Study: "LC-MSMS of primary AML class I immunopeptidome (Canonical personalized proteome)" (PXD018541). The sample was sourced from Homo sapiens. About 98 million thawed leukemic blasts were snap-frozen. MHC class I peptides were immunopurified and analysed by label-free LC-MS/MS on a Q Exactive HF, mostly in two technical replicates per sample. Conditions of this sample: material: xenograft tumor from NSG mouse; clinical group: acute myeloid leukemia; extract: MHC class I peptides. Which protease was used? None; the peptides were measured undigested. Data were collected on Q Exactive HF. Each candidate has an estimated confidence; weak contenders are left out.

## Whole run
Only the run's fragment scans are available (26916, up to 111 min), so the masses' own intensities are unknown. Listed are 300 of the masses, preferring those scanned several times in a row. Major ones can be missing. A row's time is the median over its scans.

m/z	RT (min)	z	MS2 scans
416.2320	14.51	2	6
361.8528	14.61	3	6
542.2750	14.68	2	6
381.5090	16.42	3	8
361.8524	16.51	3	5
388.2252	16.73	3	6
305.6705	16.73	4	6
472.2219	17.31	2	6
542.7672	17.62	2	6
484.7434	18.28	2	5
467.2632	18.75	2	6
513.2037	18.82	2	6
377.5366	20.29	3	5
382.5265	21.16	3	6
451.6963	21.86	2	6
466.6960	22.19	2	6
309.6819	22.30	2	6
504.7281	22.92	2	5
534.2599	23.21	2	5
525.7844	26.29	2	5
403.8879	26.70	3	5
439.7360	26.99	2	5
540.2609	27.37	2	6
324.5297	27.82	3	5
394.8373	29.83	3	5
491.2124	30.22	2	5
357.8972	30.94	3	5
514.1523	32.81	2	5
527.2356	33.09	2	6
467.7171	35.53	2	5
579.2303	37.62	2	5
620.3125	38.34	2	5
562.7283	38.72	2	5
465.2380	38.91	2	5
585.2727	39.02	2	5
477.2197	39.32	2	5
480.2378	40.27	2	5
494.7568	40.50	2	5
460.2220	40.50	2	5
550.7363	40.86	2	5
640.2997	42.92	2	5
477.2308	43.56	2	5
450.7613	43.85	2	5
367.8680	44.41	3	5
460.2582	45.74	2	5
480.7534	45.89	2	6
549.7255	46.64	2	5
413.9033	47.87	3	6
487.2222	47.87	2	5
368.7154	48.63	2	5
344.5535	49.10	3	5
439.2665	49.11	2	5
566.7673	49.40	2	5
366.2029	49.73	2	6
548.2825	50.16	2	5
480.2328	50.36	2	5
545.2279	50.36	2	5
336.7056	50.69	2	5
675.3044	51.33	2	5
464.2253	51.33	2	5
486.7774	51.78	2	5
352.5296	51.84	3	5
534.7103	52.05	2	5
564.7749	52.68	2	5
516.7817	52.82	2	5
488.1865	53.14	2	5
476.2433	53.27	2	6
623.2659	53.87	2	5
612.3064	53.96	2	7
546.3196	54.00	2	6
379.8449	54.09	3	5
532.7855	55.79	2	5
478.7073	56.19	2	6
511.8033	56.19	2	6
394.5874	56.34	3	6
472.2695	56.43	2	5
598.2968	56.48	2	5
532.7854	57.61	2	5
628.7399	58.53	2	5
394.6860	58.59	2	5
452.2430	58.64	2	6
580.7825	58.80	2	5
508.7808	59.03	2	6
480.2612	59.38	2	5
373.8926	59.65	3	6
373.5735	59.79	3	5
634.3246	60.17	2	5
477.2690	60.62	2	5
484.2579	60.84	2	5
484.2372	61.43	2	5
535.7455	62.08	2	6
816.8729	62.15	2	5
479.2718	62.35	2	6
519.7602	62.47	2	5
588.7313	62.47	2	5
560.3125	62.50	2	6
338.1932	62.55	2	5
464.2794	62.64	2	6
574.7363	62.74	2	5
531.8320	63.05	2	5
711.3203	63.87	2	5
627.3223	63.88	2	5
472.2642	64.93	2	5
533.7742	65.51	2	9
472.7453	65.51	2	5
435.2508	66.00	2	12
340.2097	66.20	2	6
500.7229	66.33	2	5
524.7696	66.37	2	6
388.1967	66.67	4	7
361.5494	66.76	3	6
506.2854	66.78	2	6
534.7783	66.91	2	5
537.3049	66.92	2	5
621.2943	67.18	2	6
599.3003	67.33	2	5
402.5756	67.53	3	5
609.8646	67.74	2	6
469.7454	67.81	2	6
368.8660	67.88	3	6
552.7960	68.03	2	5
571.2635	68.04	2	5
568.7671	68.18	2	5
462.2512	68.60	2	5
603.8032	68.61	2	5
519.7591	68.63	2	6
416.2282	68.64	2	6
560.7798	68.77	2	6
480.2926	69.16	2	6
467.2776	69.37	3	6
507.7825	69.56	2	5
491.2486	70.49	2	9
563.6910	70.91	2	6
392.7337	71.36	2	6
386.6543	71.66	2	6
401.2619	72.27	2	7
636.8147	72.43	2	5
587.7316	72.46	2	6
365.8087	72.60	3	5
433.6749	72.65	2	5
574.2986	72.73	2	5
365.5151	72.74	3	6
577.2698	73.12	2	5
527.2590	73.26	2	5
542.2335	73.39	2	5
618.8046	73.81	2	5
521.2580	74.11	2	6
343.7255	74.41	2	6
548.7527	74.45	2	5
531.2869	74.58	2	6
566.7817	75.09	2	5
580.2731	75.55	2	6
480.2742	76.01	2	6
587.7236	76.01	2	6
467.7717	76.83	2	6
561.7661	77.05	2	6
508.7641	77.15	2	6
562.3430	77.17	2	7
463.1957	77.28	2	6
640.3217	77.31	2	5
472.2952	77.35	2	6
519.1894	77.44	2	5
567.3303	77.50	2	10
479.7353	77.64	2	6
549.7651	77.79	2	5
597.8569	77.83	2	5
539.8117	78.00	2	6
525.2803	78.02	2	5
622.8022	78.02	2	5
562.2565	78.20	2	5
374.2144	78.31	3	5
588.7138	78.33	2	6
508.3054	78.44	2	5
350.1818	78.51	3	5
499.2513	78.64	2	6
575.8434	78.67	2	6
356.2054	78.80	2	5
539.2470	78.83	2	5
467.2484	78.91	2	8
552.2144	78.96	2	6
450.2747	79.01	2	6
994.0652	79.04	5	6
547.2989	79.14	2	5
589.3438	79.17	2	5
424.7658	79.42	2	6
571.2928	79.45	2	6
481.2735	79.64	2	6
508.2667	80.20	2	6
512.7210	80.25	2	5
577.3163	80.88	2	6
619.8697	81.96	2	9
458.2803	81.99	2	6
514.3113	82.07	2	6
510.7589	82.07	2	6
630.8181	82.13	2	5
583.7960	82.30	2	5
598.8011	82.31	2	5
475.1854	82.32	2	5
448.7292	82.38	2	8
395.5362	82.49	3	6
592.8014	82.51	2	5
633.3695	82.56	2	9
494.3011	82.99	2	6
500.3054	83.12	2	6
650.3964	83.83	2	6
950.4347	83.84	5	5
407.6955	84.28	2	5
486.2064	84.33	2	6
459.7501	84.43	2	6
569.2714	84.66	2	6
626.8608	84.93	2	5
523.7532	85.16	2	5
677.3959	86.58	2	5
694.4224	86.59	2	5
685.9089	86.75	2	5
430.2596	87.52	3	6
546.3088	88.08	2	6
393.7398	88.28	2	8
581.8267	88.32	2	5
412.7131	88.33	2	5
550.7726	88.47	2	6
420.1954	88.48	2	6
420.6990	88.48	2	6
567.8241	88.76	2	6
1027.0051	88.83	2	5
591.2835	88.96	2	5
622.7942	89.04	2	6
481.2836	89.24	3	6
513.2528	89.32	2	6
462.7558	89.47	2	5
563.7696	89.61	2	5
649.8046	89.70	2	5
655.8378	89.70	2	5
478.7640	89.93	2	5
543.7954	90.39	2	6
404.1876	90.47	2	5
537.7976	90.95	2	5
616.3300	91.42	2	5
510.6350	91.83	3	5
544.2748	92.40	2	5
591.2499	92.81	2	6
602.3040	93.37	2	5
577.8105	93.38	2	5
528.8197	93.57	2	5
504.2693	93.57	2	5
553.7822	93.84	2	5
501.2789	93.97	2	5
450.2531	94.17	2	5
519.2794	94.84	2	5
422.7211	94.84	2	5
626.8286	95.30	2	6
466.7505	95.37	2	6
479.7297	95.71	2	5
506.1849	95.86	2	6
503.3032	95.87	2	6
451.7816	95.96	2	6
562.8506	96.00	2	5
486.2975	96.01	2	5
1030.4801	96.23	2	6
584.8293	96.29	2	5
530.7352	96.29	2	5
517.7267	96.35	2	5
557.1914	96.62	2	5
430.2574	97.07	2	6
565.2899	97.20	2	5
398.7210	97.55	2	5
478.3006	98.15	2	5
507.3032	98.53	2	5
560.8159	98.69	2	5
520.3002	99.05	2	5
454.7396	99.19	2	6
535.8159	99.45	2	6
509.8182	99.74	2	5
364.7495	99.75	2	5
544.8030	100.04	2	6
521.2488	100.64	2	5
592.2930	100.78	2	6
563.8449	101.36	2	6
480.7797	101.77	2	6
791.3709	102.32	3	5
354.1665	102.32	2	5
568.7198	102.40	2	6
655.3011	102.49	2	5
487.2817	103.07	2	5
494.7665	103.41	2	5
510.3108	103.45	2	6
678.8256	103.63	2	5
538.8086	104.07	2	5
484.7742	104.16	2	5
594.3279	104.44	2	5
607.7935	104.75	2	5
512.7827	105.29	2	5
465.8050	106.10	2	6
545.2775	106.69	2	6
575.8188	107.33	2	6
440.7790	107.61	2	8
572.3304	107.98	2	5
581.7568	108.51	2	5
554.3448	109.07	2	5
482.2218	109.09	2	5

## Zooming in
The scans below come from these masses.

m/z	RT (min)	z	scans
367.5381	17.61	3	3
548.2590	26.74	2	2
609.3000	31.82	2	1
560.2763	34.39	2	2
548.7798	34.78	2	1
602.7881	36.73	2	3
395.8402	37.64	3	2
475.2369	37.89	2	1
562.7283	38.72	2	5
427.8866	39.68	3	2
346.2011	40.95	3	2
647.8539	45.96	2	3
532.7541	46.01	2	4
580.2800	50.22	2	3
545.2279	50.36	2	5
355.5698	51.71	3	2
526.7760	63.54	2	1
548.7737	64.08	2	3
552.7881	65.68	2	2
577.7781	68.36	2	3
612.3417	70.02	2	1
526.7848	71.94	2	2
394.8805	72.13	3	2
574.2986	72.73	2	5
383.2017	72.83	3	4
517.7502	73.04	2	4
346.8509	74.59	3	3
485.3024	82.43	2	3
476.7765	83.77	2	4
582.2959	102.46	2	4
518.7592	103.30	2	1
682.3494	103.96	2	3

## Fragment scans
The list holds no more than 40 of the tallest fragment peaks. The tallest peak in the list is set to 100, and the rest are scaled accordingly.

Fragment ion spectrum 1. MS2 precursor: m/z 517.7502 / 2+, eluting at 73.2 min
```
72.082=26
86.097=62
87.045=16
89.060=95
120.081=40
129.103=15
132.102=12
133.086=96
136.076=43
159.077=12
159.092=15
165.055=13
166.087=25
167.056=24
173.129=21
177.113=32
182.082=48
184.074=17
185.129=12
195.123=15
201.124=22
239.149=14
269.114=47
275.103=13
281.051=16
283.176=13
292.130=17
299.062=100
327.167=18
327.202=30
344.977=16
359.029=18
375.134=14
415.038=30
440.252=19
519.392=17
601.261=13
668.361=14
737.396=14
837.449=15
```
Top hit: GESDNPLRF, probability 0.35 / GGAGSLAGPSGGF, probability 0.05
Assigned peaks for the leading candidate: 86.10 imm(L/I), 120.08 imm(F), 159.08 a(2), 166.09 y(1)

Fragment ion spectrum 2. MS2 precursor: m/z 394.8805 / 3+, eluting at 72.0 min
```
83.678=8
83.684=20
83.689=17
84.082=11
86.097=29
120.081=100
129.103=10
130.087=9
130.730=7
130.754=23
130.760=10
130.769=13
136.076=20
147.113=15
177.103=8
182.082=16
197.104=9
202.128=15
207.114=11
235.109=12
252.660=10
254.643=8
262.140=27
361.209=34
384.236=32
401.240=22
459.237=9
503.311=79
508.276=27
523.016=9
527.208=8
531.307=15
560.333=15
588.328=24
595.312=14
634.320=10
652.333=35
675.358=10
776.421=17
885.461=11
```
Top hit: GRIGFGSFVDK, probability 0.99
Assigned peaks: 84.08 imm(K-17), 86.10 imm(L/I), 120.08 imm(F), 129.10 y(1)-18, 130.09 y(1)-17, 147.11 y(1), 197.10 b(2)-17, 207.11 internal-SF-28, 235.11 internal-SF, 254.64 y(4)^2, 262.14 y(2), 361.21 y(3), 384.24 b(4), 503.31 a(5), 508.28 y(4), 531.31 b(5), 560.33 a(6), 588.33 b(6), 595.31 y(5), 634.32 y(6)-18, 652.33 y(6), 675.36 b(7)

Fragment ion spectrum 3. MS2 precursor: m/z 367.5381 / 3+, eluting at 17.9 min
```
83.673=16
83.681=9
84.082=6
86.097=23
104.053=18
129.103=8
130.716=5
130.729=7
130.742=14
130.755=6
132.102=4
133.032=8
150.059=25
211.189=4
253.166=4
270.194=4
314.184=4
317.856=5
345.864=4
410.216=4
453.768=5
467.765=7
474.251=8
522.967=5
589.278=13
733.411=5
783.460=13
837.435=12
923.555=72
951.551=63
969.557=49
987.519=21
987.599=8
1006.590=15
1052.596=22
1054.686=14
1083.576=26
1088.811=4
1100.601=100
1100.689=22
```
Top hit: IRNKDRPAM, probability 0.99
Assigned peaks: 84.08 imm(K-17), 86.10 imm(L/I), 104.05 imm(M), 150.06 y(1), 253.17 b(2)-17, 270.19 b(2), 314.18 b(5)^2, 467.77 b(8)-17^2, 474.25 y(4), 589.28 y(5), 783.46 b(6), 923.56 a(8), 951.55 b(8), 987.52 y(8), 1100.60 p

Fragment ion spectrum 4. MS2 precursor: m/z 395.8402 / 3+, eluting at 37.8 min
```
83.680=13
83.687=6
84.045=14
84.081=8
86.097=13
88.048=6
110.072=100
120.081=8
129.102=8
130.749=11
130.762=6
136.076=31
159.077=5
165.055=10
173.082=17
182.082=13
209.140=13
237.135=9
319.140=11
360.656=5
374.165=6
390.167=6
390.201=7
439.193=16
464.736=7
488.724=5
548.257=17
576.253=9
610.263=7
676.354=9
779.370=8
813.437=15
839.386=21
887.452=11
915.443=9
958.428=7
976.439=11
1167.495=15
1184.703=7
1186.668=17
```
Top hit: HVSDHSGFHY, probability 0.99
Assigned peaks: 110.07 imm(H), 120.08 imm(F), 136.08 imm(Y), 182.08 y(1), 209.14 a(2), 237.14 b(2), 319.14 y(2), 360.66 b(7)^2, 374.17 y(6)^2, 390.17 p-17^3, 439.19 b(4), 548.26 a(5), 576.25 b(5), 610.26 y(5)

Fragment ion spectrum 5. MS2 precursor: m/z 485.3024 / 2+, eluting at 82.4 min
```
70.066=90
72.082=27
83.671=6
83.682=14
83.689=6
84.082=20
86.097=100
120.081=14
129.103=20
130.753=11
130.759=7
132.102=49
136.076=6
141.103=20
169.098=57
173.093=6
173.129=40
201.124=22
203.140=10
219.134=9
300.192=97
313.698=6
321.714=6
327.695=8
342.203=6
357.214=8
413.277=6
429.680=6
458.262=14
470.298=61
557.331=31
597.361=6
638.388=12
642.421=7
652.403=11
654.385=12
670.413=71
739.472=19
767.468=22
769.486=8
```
Top hit: TVKEVLPAL, probability 0.99
Assigned peaks: 70.07 imm(P), 72.08 imm(V), 84.08 imm(K-17), 86.10 imm(L/I), 132.10 y(1), 141.10 internal-PA-28, 169.10 internal-PA, 173.13 a(2), 201.12 b(2), 203.14 y(2), 300.19 y(3), 342.20 internal-EVL, 357.21 internal-VKE, 413.28 y(4), 458.26 b(4), 470.30 internal-KEVL, 557.33 b(5), 642.42 a(6), 652.40 b(6)-18, 670.41 b(6), 739.47 a(7), 767.47 b(7), 769.49 y(7)

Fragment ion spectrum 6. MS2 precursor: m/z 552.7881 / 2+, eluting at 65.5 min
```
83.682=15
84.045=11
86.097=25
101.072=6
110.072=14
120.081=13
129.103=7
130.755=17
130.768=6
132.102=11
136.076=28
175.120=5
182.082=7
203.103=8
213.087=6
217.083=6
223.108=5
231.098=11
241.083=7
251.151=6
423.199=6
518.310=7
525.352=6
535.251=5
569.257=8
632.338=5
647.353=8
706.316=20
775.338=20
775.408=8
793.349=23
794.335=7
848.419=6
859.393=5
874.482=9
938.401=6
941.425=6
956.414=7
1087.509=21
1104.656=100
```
Top hit: TEVQEPVRF, probability 0.99
Assigned peaks: 84.05 imm(E-18), 101.07 imm(Q), 120.08 imm(F), 203.10 a(2), 213.09 b(2)-18, 231.10 b(2), 518.31 y(4), 569.26 b(5)-18, 647.35 y(5), 775.41 y(6), 874.48 y(7)

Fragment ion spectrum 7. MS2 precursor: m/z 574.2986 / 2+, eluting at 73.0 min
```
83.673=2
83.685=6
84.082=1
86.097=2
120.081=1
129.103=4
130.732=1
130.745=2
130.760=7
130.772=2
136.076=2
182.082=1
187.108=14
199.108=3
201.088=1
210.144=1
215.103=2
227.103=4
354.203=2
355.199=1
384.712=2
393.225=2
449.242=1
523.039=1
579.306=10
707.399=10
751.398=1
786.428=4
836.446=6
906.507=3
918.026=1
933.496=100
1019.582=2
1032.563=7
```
Top hit: DVPEKWARF, probability 0.99
Assigned peaks: 84.08 imm(K-17), 120.08 imm(F), 187.11 a(2), 199.11 internal-PE-28, 215.10 b(2), 227.10 internal-PE, 354.20 y(5)^2, 355.20 internal-PEK, 393.23 y(3), 579.31 y(4), 707.40 y(5), 836.45 y(6), 933.50 y(7), 1032.56 y(8)

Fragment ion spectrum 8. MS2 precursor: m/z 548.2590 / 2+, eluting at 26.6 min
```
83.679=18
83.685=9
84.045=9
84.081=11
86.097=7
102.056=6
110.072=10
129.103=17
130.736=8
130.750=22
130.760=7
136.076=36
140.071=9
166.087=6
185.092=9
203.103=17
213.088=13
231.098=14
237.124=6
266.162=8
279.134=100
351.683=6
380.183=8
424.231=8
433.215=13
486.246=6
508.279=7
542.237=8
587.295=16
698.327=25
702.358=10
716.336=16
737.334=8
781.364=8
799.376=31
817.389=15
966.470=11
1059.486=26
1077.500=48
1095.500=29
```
Top hit: ETYGHKTPY, probability 0.99
Assigned peaks: 84.05 imm(E-18), 84.08 imm(K-17), 102.06 a(1), 110.07 imm(H), 136.08 imm(Y), 203.10 a(2), 213.09 b(2)-18, 231.10 b(2), 266.16 internal-HK, 279.13 y(2), 351.68 y(6)^2, 380.18 y(3), 424.23 internal-GHKT, 433.22 y(7)^2, 486.25 internal-YGHK, 508.28 y(4), 698.33 b(6)-18, 702.36 y(6), 716.34 b(6), 799.38 b(7)-18, 817.39 b(7), 966.47 y(8)

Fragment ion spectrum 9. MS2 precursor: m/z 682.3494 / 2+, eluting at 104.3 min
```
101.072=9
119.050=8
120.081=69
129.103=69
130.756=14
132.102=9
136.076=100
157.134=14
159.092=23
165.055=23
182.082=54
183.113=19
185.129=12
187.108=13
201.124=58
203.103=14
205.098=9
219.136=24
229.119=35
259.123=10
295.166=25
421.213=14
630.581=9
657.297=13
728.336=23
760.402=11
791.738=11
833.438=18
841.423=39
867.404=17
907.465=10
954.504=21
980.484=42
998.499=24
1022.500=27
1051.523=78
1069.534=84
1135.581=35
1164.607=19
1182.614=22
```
Top hit: EVIDFSHGLALY, probability 0.99
Assigned peaks: 120.08 imm(F), 136.08 imm(Y), 157.13 internal-LA-28, 182.08 y(1), 185.13 internal-LA, 201.12 a(2), 229.12 b(2), 295.17 y(2), 760.40 y(7), 867.40 b(8)-18, 907.47 y(8), 980.48 b(9)-18, 998.50 b(9), 1022.50 y(9), 1051.52 b(10)-18, 1069.53 b(10), 1135.58 y(10), 1164.61 b(11)-18, 1182.61 b(11)

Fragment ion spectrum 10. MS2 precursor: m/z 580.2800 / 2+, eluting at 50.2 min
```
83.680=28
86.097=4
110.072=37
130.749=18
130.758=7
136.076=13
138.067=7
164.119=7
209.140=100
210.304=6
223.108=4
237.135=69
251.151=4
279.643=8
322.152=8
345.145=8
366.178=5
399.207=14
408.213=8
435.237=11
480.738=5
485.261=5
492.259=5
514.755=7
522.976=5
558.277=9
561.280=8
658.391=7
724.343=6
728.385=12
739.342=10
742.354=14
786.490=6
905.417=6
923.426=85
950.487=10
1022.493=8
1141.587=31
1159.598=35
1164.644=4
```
Top hit: HVPSHLGSYY, probability 0.99
Assigned peaks: 86.10 imm(L/I), 110.07 imm(H), 136.08 imm(Y), 209.14 a(2), 237.14 b(2), 251.15 internal-HL, 279.64 b(5)^2, 322.15 internal-PSH, 345.15 y(2), 399.21 b(8)-18^2, 408.21 b(8)^2, 435.24 internal-PSHL, 480.74 b(9)-18^2, 492.26 internal-PSHLG, 558.28 b(5), 728.39 b(7), 739.34 y(6), 905.42 y(8)-18, 923.43 y(8), 1022.49 y(9)

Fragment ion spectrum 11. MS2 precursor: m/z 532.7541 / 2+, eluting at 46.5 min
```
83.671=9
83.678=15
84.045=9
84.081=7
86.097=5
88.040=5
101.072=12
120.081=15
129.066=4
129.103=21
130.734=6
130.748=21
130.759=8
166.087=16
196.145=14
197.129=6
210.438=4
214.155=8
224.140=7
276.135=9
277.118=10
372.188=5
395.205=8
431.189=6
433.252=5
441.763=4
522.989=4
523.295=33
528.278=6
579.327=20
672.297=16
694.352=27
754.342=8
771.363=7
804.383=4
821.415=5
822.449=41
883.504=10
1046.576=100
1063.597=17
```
Top hit: NEKQGDVQF, probability 0.99
Assigned peaks: 84.05 imm(E-18), 84.08 imm(K-17), 88.04 imm(D), 101.07 imm(Q), 120.08 imm(F), 166.09 y(1), 276.14 y(2)-18, 277.12 y(2)-17, 372.19 b(3), 672.30 b(6), 754.34 b(7)-17, 771.36 b(7), 804.38 y(7)-17, 821.42 y(7)
Probable co-eluting peptide: QIKDAIGRY/2 at m/z 532.30, with 395.21 y(3), 579.33 y(5), 694.35 y(6), 822.45 y(7)

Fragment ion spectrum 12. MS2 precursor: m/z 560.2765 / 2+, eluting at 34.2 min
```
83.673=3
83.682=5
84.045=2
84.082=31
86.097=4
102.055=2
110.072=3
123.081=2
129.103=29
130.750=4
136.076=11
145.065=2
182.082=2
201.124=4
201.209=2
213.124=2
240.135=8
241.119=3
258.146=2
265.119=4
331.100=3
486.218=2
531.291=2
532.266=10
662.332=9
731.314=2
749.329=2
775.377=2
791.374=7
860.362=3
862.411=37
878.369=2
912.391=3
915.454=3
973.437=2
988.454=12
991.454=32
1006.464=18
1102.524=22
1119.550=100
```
Top hit: KEAEMRQDL, probability 0.99
Assigned peaks: 84.05 imm(E-18), 84.08 imm(K-17), 86.10 imm(L/I), 102.06 imm(E), 240.14 b(2)-18, 241.12 b(2)-17, 258.15 b(2), 486.22 b(8)-17^2, 531.29 y(4), 662.33 y(5), 791.37 y(6), 862.41 y(7), 973.44 y(8)-18, 988.45 b(8), 991.45 y(8), 1119.55 p

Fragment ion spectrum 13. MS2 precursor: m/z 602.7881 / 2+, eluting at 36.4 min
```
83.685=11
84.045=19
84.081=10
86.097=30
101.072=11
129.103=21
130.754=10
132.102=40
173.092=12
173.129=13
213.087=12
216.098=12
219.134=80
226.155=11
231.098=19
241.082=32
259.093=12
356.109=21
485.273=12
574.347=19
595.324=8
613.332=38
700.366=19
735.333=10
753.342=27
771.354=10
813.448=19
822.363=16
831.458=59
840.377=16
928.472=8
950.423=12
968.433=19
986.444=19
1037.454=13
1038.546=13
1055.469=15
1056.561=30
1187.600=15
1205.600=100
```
Top hit: EEDPKTASQSL, probability 0.99
Assigned peaks: 84.05 imm(E-18), 84.08 imm(K-17), 86.10 imm(L/I), 101.07 imm(Q), 132.10 y(1), 173.09 internal-TA, 213.09 internal-DP, 216.10 internal-SQ, 219.13 y(2), 226.16 internal-PK, 231.10 a(2), 241.08 b(2)-18, 259.09 b(2), 356.11 b(3)-18, 485.27 internal-PKTAS, 613.33 internal-PKTASQ, 753.34 b(7)-18, 771.35 b(7), 813.45 y(8)-18, 831.46 y(8), 840.38 b(8)-18, 928.47 y(9)-18, 968.43 b(9)-18, 986.44 b(9), 1055.47 b(10)-18

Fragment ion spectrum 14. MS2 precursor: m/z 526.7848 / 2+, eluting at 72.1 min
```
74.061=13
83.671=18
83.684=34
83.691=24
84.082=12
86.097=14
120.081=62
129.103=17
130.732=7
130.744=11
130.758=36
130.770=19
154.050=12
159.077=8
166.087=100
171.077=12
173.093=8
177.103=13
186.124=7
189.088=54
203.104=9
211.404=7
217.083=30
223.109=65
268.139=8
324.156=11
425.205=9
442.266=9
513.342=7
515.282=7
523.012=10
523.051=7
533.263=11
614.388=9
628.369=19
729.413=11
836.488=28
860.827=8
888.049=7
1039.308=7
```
Top hit: SEGKILTTGF, probability 0.99
Assigned peaks: 74.06 imm(T), 84.08 imm(K-17), 86.10 imm(L/I), 120.08 imm(F), 159.08 internal-TG, 166.09 y(1), 186.12 internal-GK, 189.09 a(2), 203.10 internal-TT, 217.08 b(2), 223.11 y(2), 324.16 y(3), 425.21 y(4), 515.28 b(5), 628.37 b(6), 729.41 b(7), 836.49 y(8)

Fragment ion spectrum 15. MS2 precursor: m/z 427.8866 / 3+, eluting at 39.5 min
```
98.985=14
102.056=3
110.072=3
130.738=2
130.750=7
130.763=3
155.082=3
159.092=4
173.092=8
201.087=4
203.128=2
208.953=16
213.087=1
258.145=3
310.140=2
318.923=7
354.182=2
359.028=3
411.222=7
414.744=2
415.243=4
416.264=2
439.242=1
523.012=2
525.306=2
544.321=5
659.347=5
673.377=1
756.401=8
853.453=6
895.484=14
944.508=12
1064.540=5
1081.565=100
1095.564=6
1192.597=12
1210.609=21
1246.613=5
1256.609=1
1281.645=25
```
Top hit: AEHDRIARQW, probability 0.99
Assigned peaks: 102.06 imm(E), 110.07 imm(H), 159.09 imm(W), 173.09 a(2), 201.09 b(2), 415.24 y(6)^2, 673.38 y(5), 944.51 y(7), 1064.54 y(8)-17, 1081.57 y(8), 1192.60 y(9)-18, 1210.61 y(9), 1281.65 p

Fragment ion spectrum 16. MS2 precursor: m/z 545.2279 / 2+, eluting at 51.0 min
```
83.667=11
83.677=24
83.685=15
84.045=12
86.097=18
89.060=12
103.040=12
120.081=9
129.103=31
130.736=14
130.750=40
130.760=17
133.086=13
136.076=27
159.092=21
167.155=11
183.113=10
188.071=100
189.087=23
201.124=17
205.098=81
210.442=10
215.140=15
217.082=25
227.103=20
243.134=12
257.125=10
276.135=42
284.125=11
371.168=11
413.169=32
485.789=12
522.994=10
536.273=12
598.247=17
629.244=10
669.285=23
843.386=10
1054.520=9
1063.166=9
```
Top hit: no reliable match

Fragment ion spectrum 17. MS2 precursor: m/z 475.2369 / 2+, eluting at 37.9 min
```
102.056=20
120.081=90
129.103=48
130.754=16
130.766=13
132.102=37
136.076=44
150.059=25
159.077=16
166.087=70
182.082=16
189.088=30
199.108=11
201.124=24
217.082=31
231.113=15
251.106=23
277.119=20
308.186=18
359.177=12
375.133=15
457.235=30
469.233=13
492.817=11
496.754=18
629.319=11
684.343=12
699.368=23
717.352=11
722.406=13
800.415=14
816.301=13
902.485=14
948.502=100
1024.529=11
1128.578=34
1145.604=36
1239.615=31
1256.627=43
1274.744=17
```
Top hit: KETPSGVTM, probability 0.70 / TVAEINATM, probability 0.10
Assigned peaks for the leading candidate: 102.06 imm(E), 150.06 y(1), 251.11 y(2), 699.37 b(7), 800.42 b(8)

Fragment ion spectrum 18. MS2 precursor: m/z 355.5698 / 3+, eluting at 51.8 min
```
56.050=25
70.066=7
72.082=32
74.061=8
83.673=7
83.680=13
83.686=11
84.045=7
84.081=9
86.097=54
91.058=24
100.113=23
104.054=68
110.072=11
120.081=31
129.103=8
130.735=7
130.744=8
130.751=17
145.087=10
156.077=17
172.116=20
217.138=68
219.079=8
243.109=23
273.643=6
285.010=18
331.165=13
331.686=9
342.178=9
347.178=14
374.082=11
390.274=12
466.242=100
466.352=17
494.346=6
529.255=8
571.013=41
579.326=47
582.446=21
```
Top hit: KRILVLVSH, probability 0.90
Assigned peaks: 72.08 imm(V), 84.08 imm(K-17), 86.10 imm(L/I), 110.07 imm(H), 156.08 y(1), 243.11 y(2), 342.18 y(3), 494.35 b(4)-17

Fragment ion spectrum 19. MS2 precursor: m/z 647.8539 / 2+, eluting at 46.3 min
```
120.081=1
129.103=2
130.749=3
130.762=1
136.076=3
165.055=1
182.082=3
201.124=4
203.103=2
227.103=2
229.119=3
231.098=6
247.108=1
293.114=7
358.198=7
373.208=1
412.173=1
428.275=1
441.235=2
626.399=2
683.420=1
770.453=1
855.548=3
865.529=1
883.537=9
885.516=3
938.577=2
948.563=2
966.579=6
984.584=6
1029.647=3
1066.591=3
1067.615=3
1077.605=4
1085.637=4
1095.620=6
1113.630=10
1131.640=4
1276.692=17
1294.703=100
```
Top hit: EVIRKGSITEY, probability 0.99
Assigned peaks: 136.08 imm(Y), 182.08 y(1), 201.12 a(2), 229.12 b(2), 293.11 y(2)-18, 412.17 y(3), 626.40 b(5), 683.42 b(6), 770.45 b(7), 855.55 a(8), 865.53 b(8)-18, 883.54 b(8), 966.58 b(9)-18, 984.58 b(9), 1066.59 y(9), 1085.64 a(10), 1095.62 b(10)-18, 1113.63 b(10), 1294.70 p

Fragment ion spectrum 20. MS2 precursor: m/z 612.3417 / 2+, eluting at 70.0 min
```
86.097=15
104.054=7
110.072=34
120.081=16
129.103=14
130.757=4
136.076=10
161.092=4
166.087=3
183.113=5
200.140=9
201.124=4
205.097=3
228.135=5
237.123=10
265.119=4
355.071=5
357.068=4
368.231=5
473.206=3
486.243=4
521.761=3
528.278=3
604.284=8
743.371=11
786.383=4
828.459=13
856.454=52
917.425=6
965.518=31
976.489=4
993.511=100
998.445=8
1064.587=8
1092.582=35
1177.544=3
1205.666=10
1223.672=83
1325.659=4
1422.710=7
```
Top hit: no reliable match

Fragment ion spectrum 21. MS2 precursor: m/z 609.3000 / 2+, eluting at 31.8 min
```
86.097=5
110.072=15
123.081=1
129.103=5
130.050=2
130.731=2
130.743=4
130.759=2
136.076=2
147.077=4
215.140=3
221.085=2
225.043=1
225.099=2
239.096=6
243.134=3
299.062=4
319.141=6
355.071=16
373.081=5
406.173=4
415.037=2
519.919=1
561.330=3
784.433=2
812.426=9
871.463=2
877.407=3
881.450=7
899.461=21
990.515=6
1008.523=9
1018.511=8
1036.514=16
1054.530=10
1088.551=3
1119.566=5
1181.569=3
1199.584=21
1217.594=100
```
Top hit: ELQREGVSHY, probability 0.99
Assigned peaks: 86.10 imm(L/I), 110.07 imm(H), 136.08 imm(Y), 215.14 a(2), 243.13 b(2), 319.14 y(2), 406.17 y(3), 784.43 a(7), 812.43 b(7), 871.46 a(8), 881.45 b(8)-18, 899.46 b(8), 1008.52 a(9), 1018.51 b(9)-18, 1036.51 b(9), 1088.55 y(9), 1217.59 p

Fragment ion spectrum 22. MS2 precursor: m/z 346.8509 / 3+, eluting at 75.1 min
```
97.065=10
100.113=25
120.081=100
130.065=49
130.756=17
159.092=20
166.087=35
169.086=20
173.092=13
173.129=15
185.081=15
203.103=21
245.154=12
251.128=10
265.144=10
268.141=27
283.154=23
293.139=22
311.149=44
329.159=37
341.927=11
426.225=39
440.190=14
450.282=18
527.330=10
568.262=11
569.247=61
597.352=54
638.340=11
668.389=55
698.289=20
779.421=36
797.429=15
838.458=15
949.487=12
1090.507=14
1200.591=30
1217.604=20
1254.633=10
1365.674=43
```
Top hit: AESLVHVHF, probability 0.90
Assigned peaks: 120.08 imm(F), 166.09 y(1), 173.09 a(2), 638.34 y(5), 838.46 y(7), 949.49 y(8)-18

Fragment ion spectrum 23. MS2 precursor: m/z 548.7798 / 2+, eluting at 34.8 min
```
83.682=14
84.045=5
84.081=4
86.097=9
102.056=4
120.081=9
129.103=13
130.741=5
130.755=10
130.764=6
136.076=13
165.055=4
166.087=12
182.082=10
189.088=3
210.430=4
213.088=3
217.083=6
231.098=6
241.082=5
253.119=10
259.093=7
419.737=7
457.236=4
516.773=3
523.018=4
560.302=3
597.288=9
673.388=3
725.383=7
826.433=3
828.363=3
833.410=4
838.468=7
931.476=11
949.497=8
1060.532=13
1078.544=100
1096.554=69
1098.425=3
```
Top hit: EELKKSESF, probability 0.99
Assigned peaks: 84.05 imm(E-18), 84.08 imm(K-17), 86.10 imm(L/I), 102.06 a(1), 120.08 imm(F), 166.09 y(1), 231.10 a(2), 241.08 b(2)-18, 253.12 y(2), 259.09 b(2), 419.74 y(7)^2, 457.24 b(8)-18^2, 597.29 y(5), 725.38 y(6), 826.43 b(7)-18, 838.47 y(7), 931.48 b(8), 949.50 y(8)-18, 1096.55 p

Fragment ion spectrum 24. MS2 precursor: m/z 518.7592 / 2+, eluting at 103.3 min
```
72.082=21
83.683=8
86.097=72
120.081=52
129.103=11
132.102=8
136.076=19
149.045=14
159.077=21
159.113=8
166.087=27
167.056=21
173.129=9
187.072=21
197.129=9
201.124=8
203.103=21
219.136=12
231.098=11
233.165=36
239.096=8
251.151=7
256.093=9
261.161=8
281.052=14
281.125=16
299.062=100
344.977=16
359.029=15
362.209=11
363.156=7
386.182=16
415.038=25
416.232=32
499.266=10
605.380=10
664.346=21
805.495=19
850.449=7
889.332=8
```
Top hit: GESVTFHLF, probability 0.99
Assigned peaks: 72.08 imm(V), 86.10 imm(L/I), 120.08 imm(F), 159.08 a(2), 166.09 y(1), 187.07 b(2), 256.09 b(3)-18, 261.16 y(2)-18, 386.18 internal-TFH, 416.23 y(3), 499.27 internal-TFHL, 664.35 y(5), 850.45 y(7)

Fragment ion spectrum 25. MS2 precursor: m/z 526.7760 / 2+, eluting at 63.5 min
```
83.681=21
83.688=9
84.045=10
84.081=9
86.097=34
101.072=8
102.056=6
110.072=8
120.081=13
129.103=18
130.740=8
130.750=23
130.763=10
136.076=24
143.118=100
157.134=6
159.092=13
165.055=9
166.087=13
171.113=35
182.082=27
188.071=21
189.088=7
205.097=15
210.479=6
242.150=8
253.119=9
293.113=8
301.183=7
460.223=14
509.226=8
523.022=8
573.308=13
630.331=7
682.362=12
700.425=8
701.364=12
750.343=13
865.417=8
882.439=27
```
Top hit: AVAEKMLQY, probability 0.99
Assigned peaks: 84.05 imm(E-18), 84.08 imm(K-17), 86.10 imm(L/I), 101.07 imm(Q), 102.06 imm(E), 136.08 imm(Y), 143.12 a(2), 171.11 b(2), 182.08 y(1), 242.15 b(3), 293.11 y(2)-17, 460.22 internal-AEKM, 630.33 b(6), 682.36 y(5), 865.42 y(7)-17, 882.44 y(7)

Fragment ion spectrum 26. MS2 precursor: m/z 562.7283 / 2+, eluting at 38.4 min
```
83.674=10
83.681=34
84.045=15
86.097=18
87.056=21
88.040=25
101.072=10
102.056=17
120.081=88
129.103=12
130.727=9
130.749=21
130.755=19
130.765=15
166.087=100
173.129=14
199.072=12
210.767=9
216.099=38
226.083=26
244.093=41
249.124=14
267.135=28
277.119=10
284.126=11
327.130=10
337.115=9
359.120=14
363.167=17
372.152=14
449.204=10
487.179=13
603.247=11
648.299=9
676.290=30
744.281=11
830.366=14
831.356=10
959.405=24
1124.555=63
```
Top hit: NEDGAQENTF, probability 0.99
Assigned peaks: 84.05 imm(E-18), 87.06 a(1), 88.04 imm(D), 101.07 imm(Q), 102.06 imm(E), 120.08 imm(F), 166.09 y(1), 216.10 a(2), 226.08 b(2)-18, 244.09 b(2), 249.12 y(2)-18, 267.14 y(2), 359.12 b(3), 363.17 y(3)-18, 372.15 internal-QEN, 487.18 b(5), 744.28 b(7)

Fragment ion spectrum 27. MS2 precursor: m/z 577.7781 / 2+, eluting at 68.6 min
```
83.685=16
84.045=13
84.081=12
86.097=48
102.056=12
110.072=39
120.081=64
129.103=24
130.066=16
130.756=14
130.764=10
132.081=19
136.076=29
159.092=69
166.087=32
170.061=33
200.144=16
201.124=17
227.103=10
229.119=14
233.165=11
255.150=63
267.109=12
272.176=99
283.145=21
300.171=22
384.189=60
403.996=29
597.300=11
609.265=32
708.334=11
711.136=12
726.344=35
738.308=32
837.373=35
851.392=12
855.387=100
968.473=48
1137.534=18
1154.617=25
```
Top hit: WLEENVHEV, probability 0.99
Assigned peaks: 84.05 imm(E-18), 86.10 imm(L/I), 102.06 imm(E), 110.07 imm(H), 159.09 imm(W), 229.12 y(2)-18, 267.11 internal-HE, 272.18 a(2), 300.17 b(2), 384.19 y(3), 597.30 y(5), 708.33 y(6)-18, 726.34 y(6), 837.37 y(7)-18, 855.39 y(7), 968.47 y(8)

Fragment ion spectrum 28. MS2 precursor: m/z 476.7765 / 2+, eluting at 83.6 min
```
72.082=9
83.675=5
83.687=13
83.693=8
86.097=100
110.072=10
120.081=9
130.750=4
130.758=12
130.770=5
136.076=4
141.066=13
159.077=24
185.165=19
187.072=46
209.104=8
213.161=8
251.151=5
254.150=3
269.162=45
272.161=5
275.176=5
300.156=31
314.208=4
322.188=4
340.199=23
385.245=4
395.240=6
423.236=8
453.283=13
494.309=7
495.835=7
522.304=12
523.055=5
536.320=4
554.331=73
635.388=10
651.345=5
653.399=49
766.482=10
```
Top hit: GEIVTIAHL, probability 0.99
Assigned peaks: 72.08 imm(V), 86.10 imm(L/I), 110.07 imm(H), 159.08 a(2), 185.17 internal-IV-28, 187.07 b(2), 209.10 internal-AH, 213.16 internal-IV, 251.15 y(2)-18, 269.16 y(2), 272.16 a(3), 300.16 b(3), 314.21 internal-IVT, 322.19 y(3)-18, 340.20 y(3), 385.25 internal-VTIA, 423.24 internal-TIAH, 453.28 y(4), 536.32 y(5)-18, 554.33 y(5), 635.39 y(6)-18, 653.40 y(6), 766.48 y(7)

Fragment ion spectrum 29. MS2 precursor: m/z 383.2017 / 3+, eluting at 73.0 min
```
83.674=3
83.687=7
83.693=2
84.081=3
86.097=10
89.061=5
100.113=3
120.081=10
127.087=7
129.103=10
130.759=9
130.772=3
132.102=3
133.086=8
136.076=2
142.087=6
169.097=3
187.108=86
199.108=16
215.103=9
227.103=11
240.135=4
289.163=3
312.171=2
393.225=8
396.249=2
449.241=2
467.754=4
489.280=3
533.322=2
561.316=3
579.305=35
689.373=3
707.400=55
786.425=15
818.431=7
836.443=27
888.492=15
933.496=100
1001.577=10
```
Same neutral mass as scan 7, in a different charge state and at about the same time. Shared peaks include scan 7's b(2), y(3), y(4), y(5), y(6) and y(7).
Top hit: DVPEKWARF, probability 0.99
Assigned peaks: 84.08 imm(K-17), 120.08 imm(F), 187.11 a(2), 199.11 internal-PE-28, 215.10 b(2), 227.10 internal-PE, 393.23 y(3), 579.31 y(4), 707.40 y(5), 818.43 y(6)-18, 836.44 y(6), 933.50 y(7)

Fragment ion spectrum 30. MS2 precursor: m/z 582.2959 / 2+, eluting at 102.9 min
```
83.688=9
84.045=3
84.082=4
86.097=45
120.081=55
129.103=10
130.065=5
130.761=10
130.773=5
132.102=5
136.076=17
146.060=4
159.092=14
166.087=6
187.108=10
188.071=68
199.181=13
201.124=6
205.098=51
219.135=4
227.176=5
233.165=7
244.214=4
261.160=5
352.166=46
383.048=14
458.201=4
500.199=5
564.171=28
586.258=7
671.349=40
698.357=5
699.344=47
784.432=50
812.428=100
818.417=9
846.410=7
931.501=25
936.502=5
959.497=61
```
Top hit: GEDRQIIFW, probability 0.99
Assigned peaks: 84.05 imm(E-18), 86.10 imm(L/I), 120.08 imm(F), 159.09 imm(W), 199.18 internal-II-28, 205.10 y(1), 227.18 internal-II, 233.17 internal-IF-28, 261.16 internal-IF, 352.17 y(2), 458.20 b(4), 586.26 b(5), 671.35 a(6), 699.34 b(6), 784.43 a(7), 812.43 b(7), 931.50 a(8), 959.50 b(8)

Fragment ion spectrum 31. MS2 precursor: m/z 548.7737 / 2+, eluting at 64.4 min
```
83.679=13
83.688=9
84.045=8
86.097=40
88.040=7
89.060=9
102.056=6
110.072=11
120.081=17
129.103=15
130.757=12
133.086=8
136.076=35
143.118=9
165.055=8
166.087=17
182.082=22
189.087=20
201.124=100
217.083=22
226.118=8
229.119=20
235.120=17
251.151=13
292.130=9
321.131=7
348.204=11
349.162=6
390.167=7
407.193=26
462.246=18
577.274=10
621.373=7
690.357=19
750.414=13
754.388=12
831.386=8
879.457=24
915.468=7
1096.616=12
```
Top hit: DINPHIPQY, probability 0.99
Assigned peaks: 84.05 imm(Q-17), 86.10 imm(L/I), 88.04 a(1), 110.07 imm(H), 136.08 imm(Y), 182.08 y(1), 201.12 a(2), 226.12 internal-PQ, 229.12 b(2), 235.12 internal-PH, 251.15 internal-HI, 292.13 y(2)-18, 348.20 internal-PHI, 349.16 internal-NPH, 390.17 y(3)-17, 407.19 y(3), 462.25 internal-INPH, 577.27 b(5), 690.36 b(6), 754.39 y(6), 915.47 b(8)

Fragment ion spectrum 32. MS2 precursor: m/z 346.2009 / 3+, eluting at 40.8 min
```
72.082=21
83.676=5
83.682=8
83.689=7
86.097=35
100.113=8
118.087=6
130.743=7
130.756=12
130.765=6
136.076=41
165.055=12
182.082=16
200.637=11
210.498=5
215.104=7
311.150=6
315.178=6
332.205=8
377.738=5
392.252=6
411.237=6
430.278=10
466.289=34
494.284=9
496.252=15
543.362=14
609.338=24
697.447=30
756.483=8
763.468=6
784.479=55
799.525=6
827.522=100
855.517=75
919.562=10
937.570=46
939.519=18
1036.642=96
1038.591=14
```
Top hit: GRTIIRSAY, probability 0.99
Assigned peaks: 86.10 imm(L/I), 136.08 imm(Y), 182.08 y(1), 315.18 b(3), 411.24 b(4)-17, 496.25 y(4), 609.34 y(5), 697.45 b(6), 756.48 a(7), 784.48 b(7), 827.52 a(8), 855.52 b(8)
Probable co-eluting peptide: VRTHIRVGV/3 at m/z 346.22, with 118.09 y(1), 430.28 y(4), 494.28 b(4), 543.36 y(5), 763.47 b(6), 919.56 b(8), 937.57 y(8)

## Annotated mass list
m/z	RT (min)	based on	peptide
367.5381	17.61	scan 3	IRNKDRPAM
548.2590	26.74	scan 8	ETYGHKTPY
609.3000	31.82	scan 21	ELQREGVSHY
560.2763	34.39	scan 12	KEAEMRQDL
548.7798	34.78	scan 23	EELKKSESF
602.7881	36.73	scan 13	EEDPKTASQSL
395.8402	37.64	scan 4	HVSDHSGFHY
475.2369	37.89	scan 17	KETPSGVTM (uncertain)
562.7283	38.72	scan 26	NEDGAQENTF
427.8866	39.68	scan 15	AEHDRIARQW
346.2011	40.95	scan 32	GRTIIRSAY
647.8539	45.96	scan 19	EVIRKGSITEY
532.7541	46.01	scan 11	NEKQGDVQF
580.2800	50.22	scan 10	HVPSHLGSYY
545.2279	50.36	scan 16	unassigned
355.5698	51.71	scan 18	KRILVLVSH
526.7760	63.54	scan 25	AVAEKMLQY
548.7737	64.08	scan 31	DINPHIPQY
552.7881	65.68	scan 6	TEVQEPVRF
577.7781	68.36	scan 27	WLEENVHEV
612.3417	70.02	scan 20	unassigned
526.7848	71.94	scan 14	SEGKILTTGF
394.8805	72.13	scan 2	GRIGFGSFVDK
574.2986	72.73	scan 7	DVPEKWARF
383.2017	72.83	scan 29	DVPEKWARF
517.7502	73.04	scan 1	GESDNPLRF (only a guess)
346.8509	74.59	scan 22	AESLVHVHF
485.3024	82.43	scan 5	TVKEVLPAL
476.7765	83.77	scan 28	GEIVTIAHL
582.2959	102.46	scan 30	GEDRQIIFW
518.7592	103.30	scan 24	GESVTFHLF
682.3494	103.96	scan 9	EVIDFSHGLALY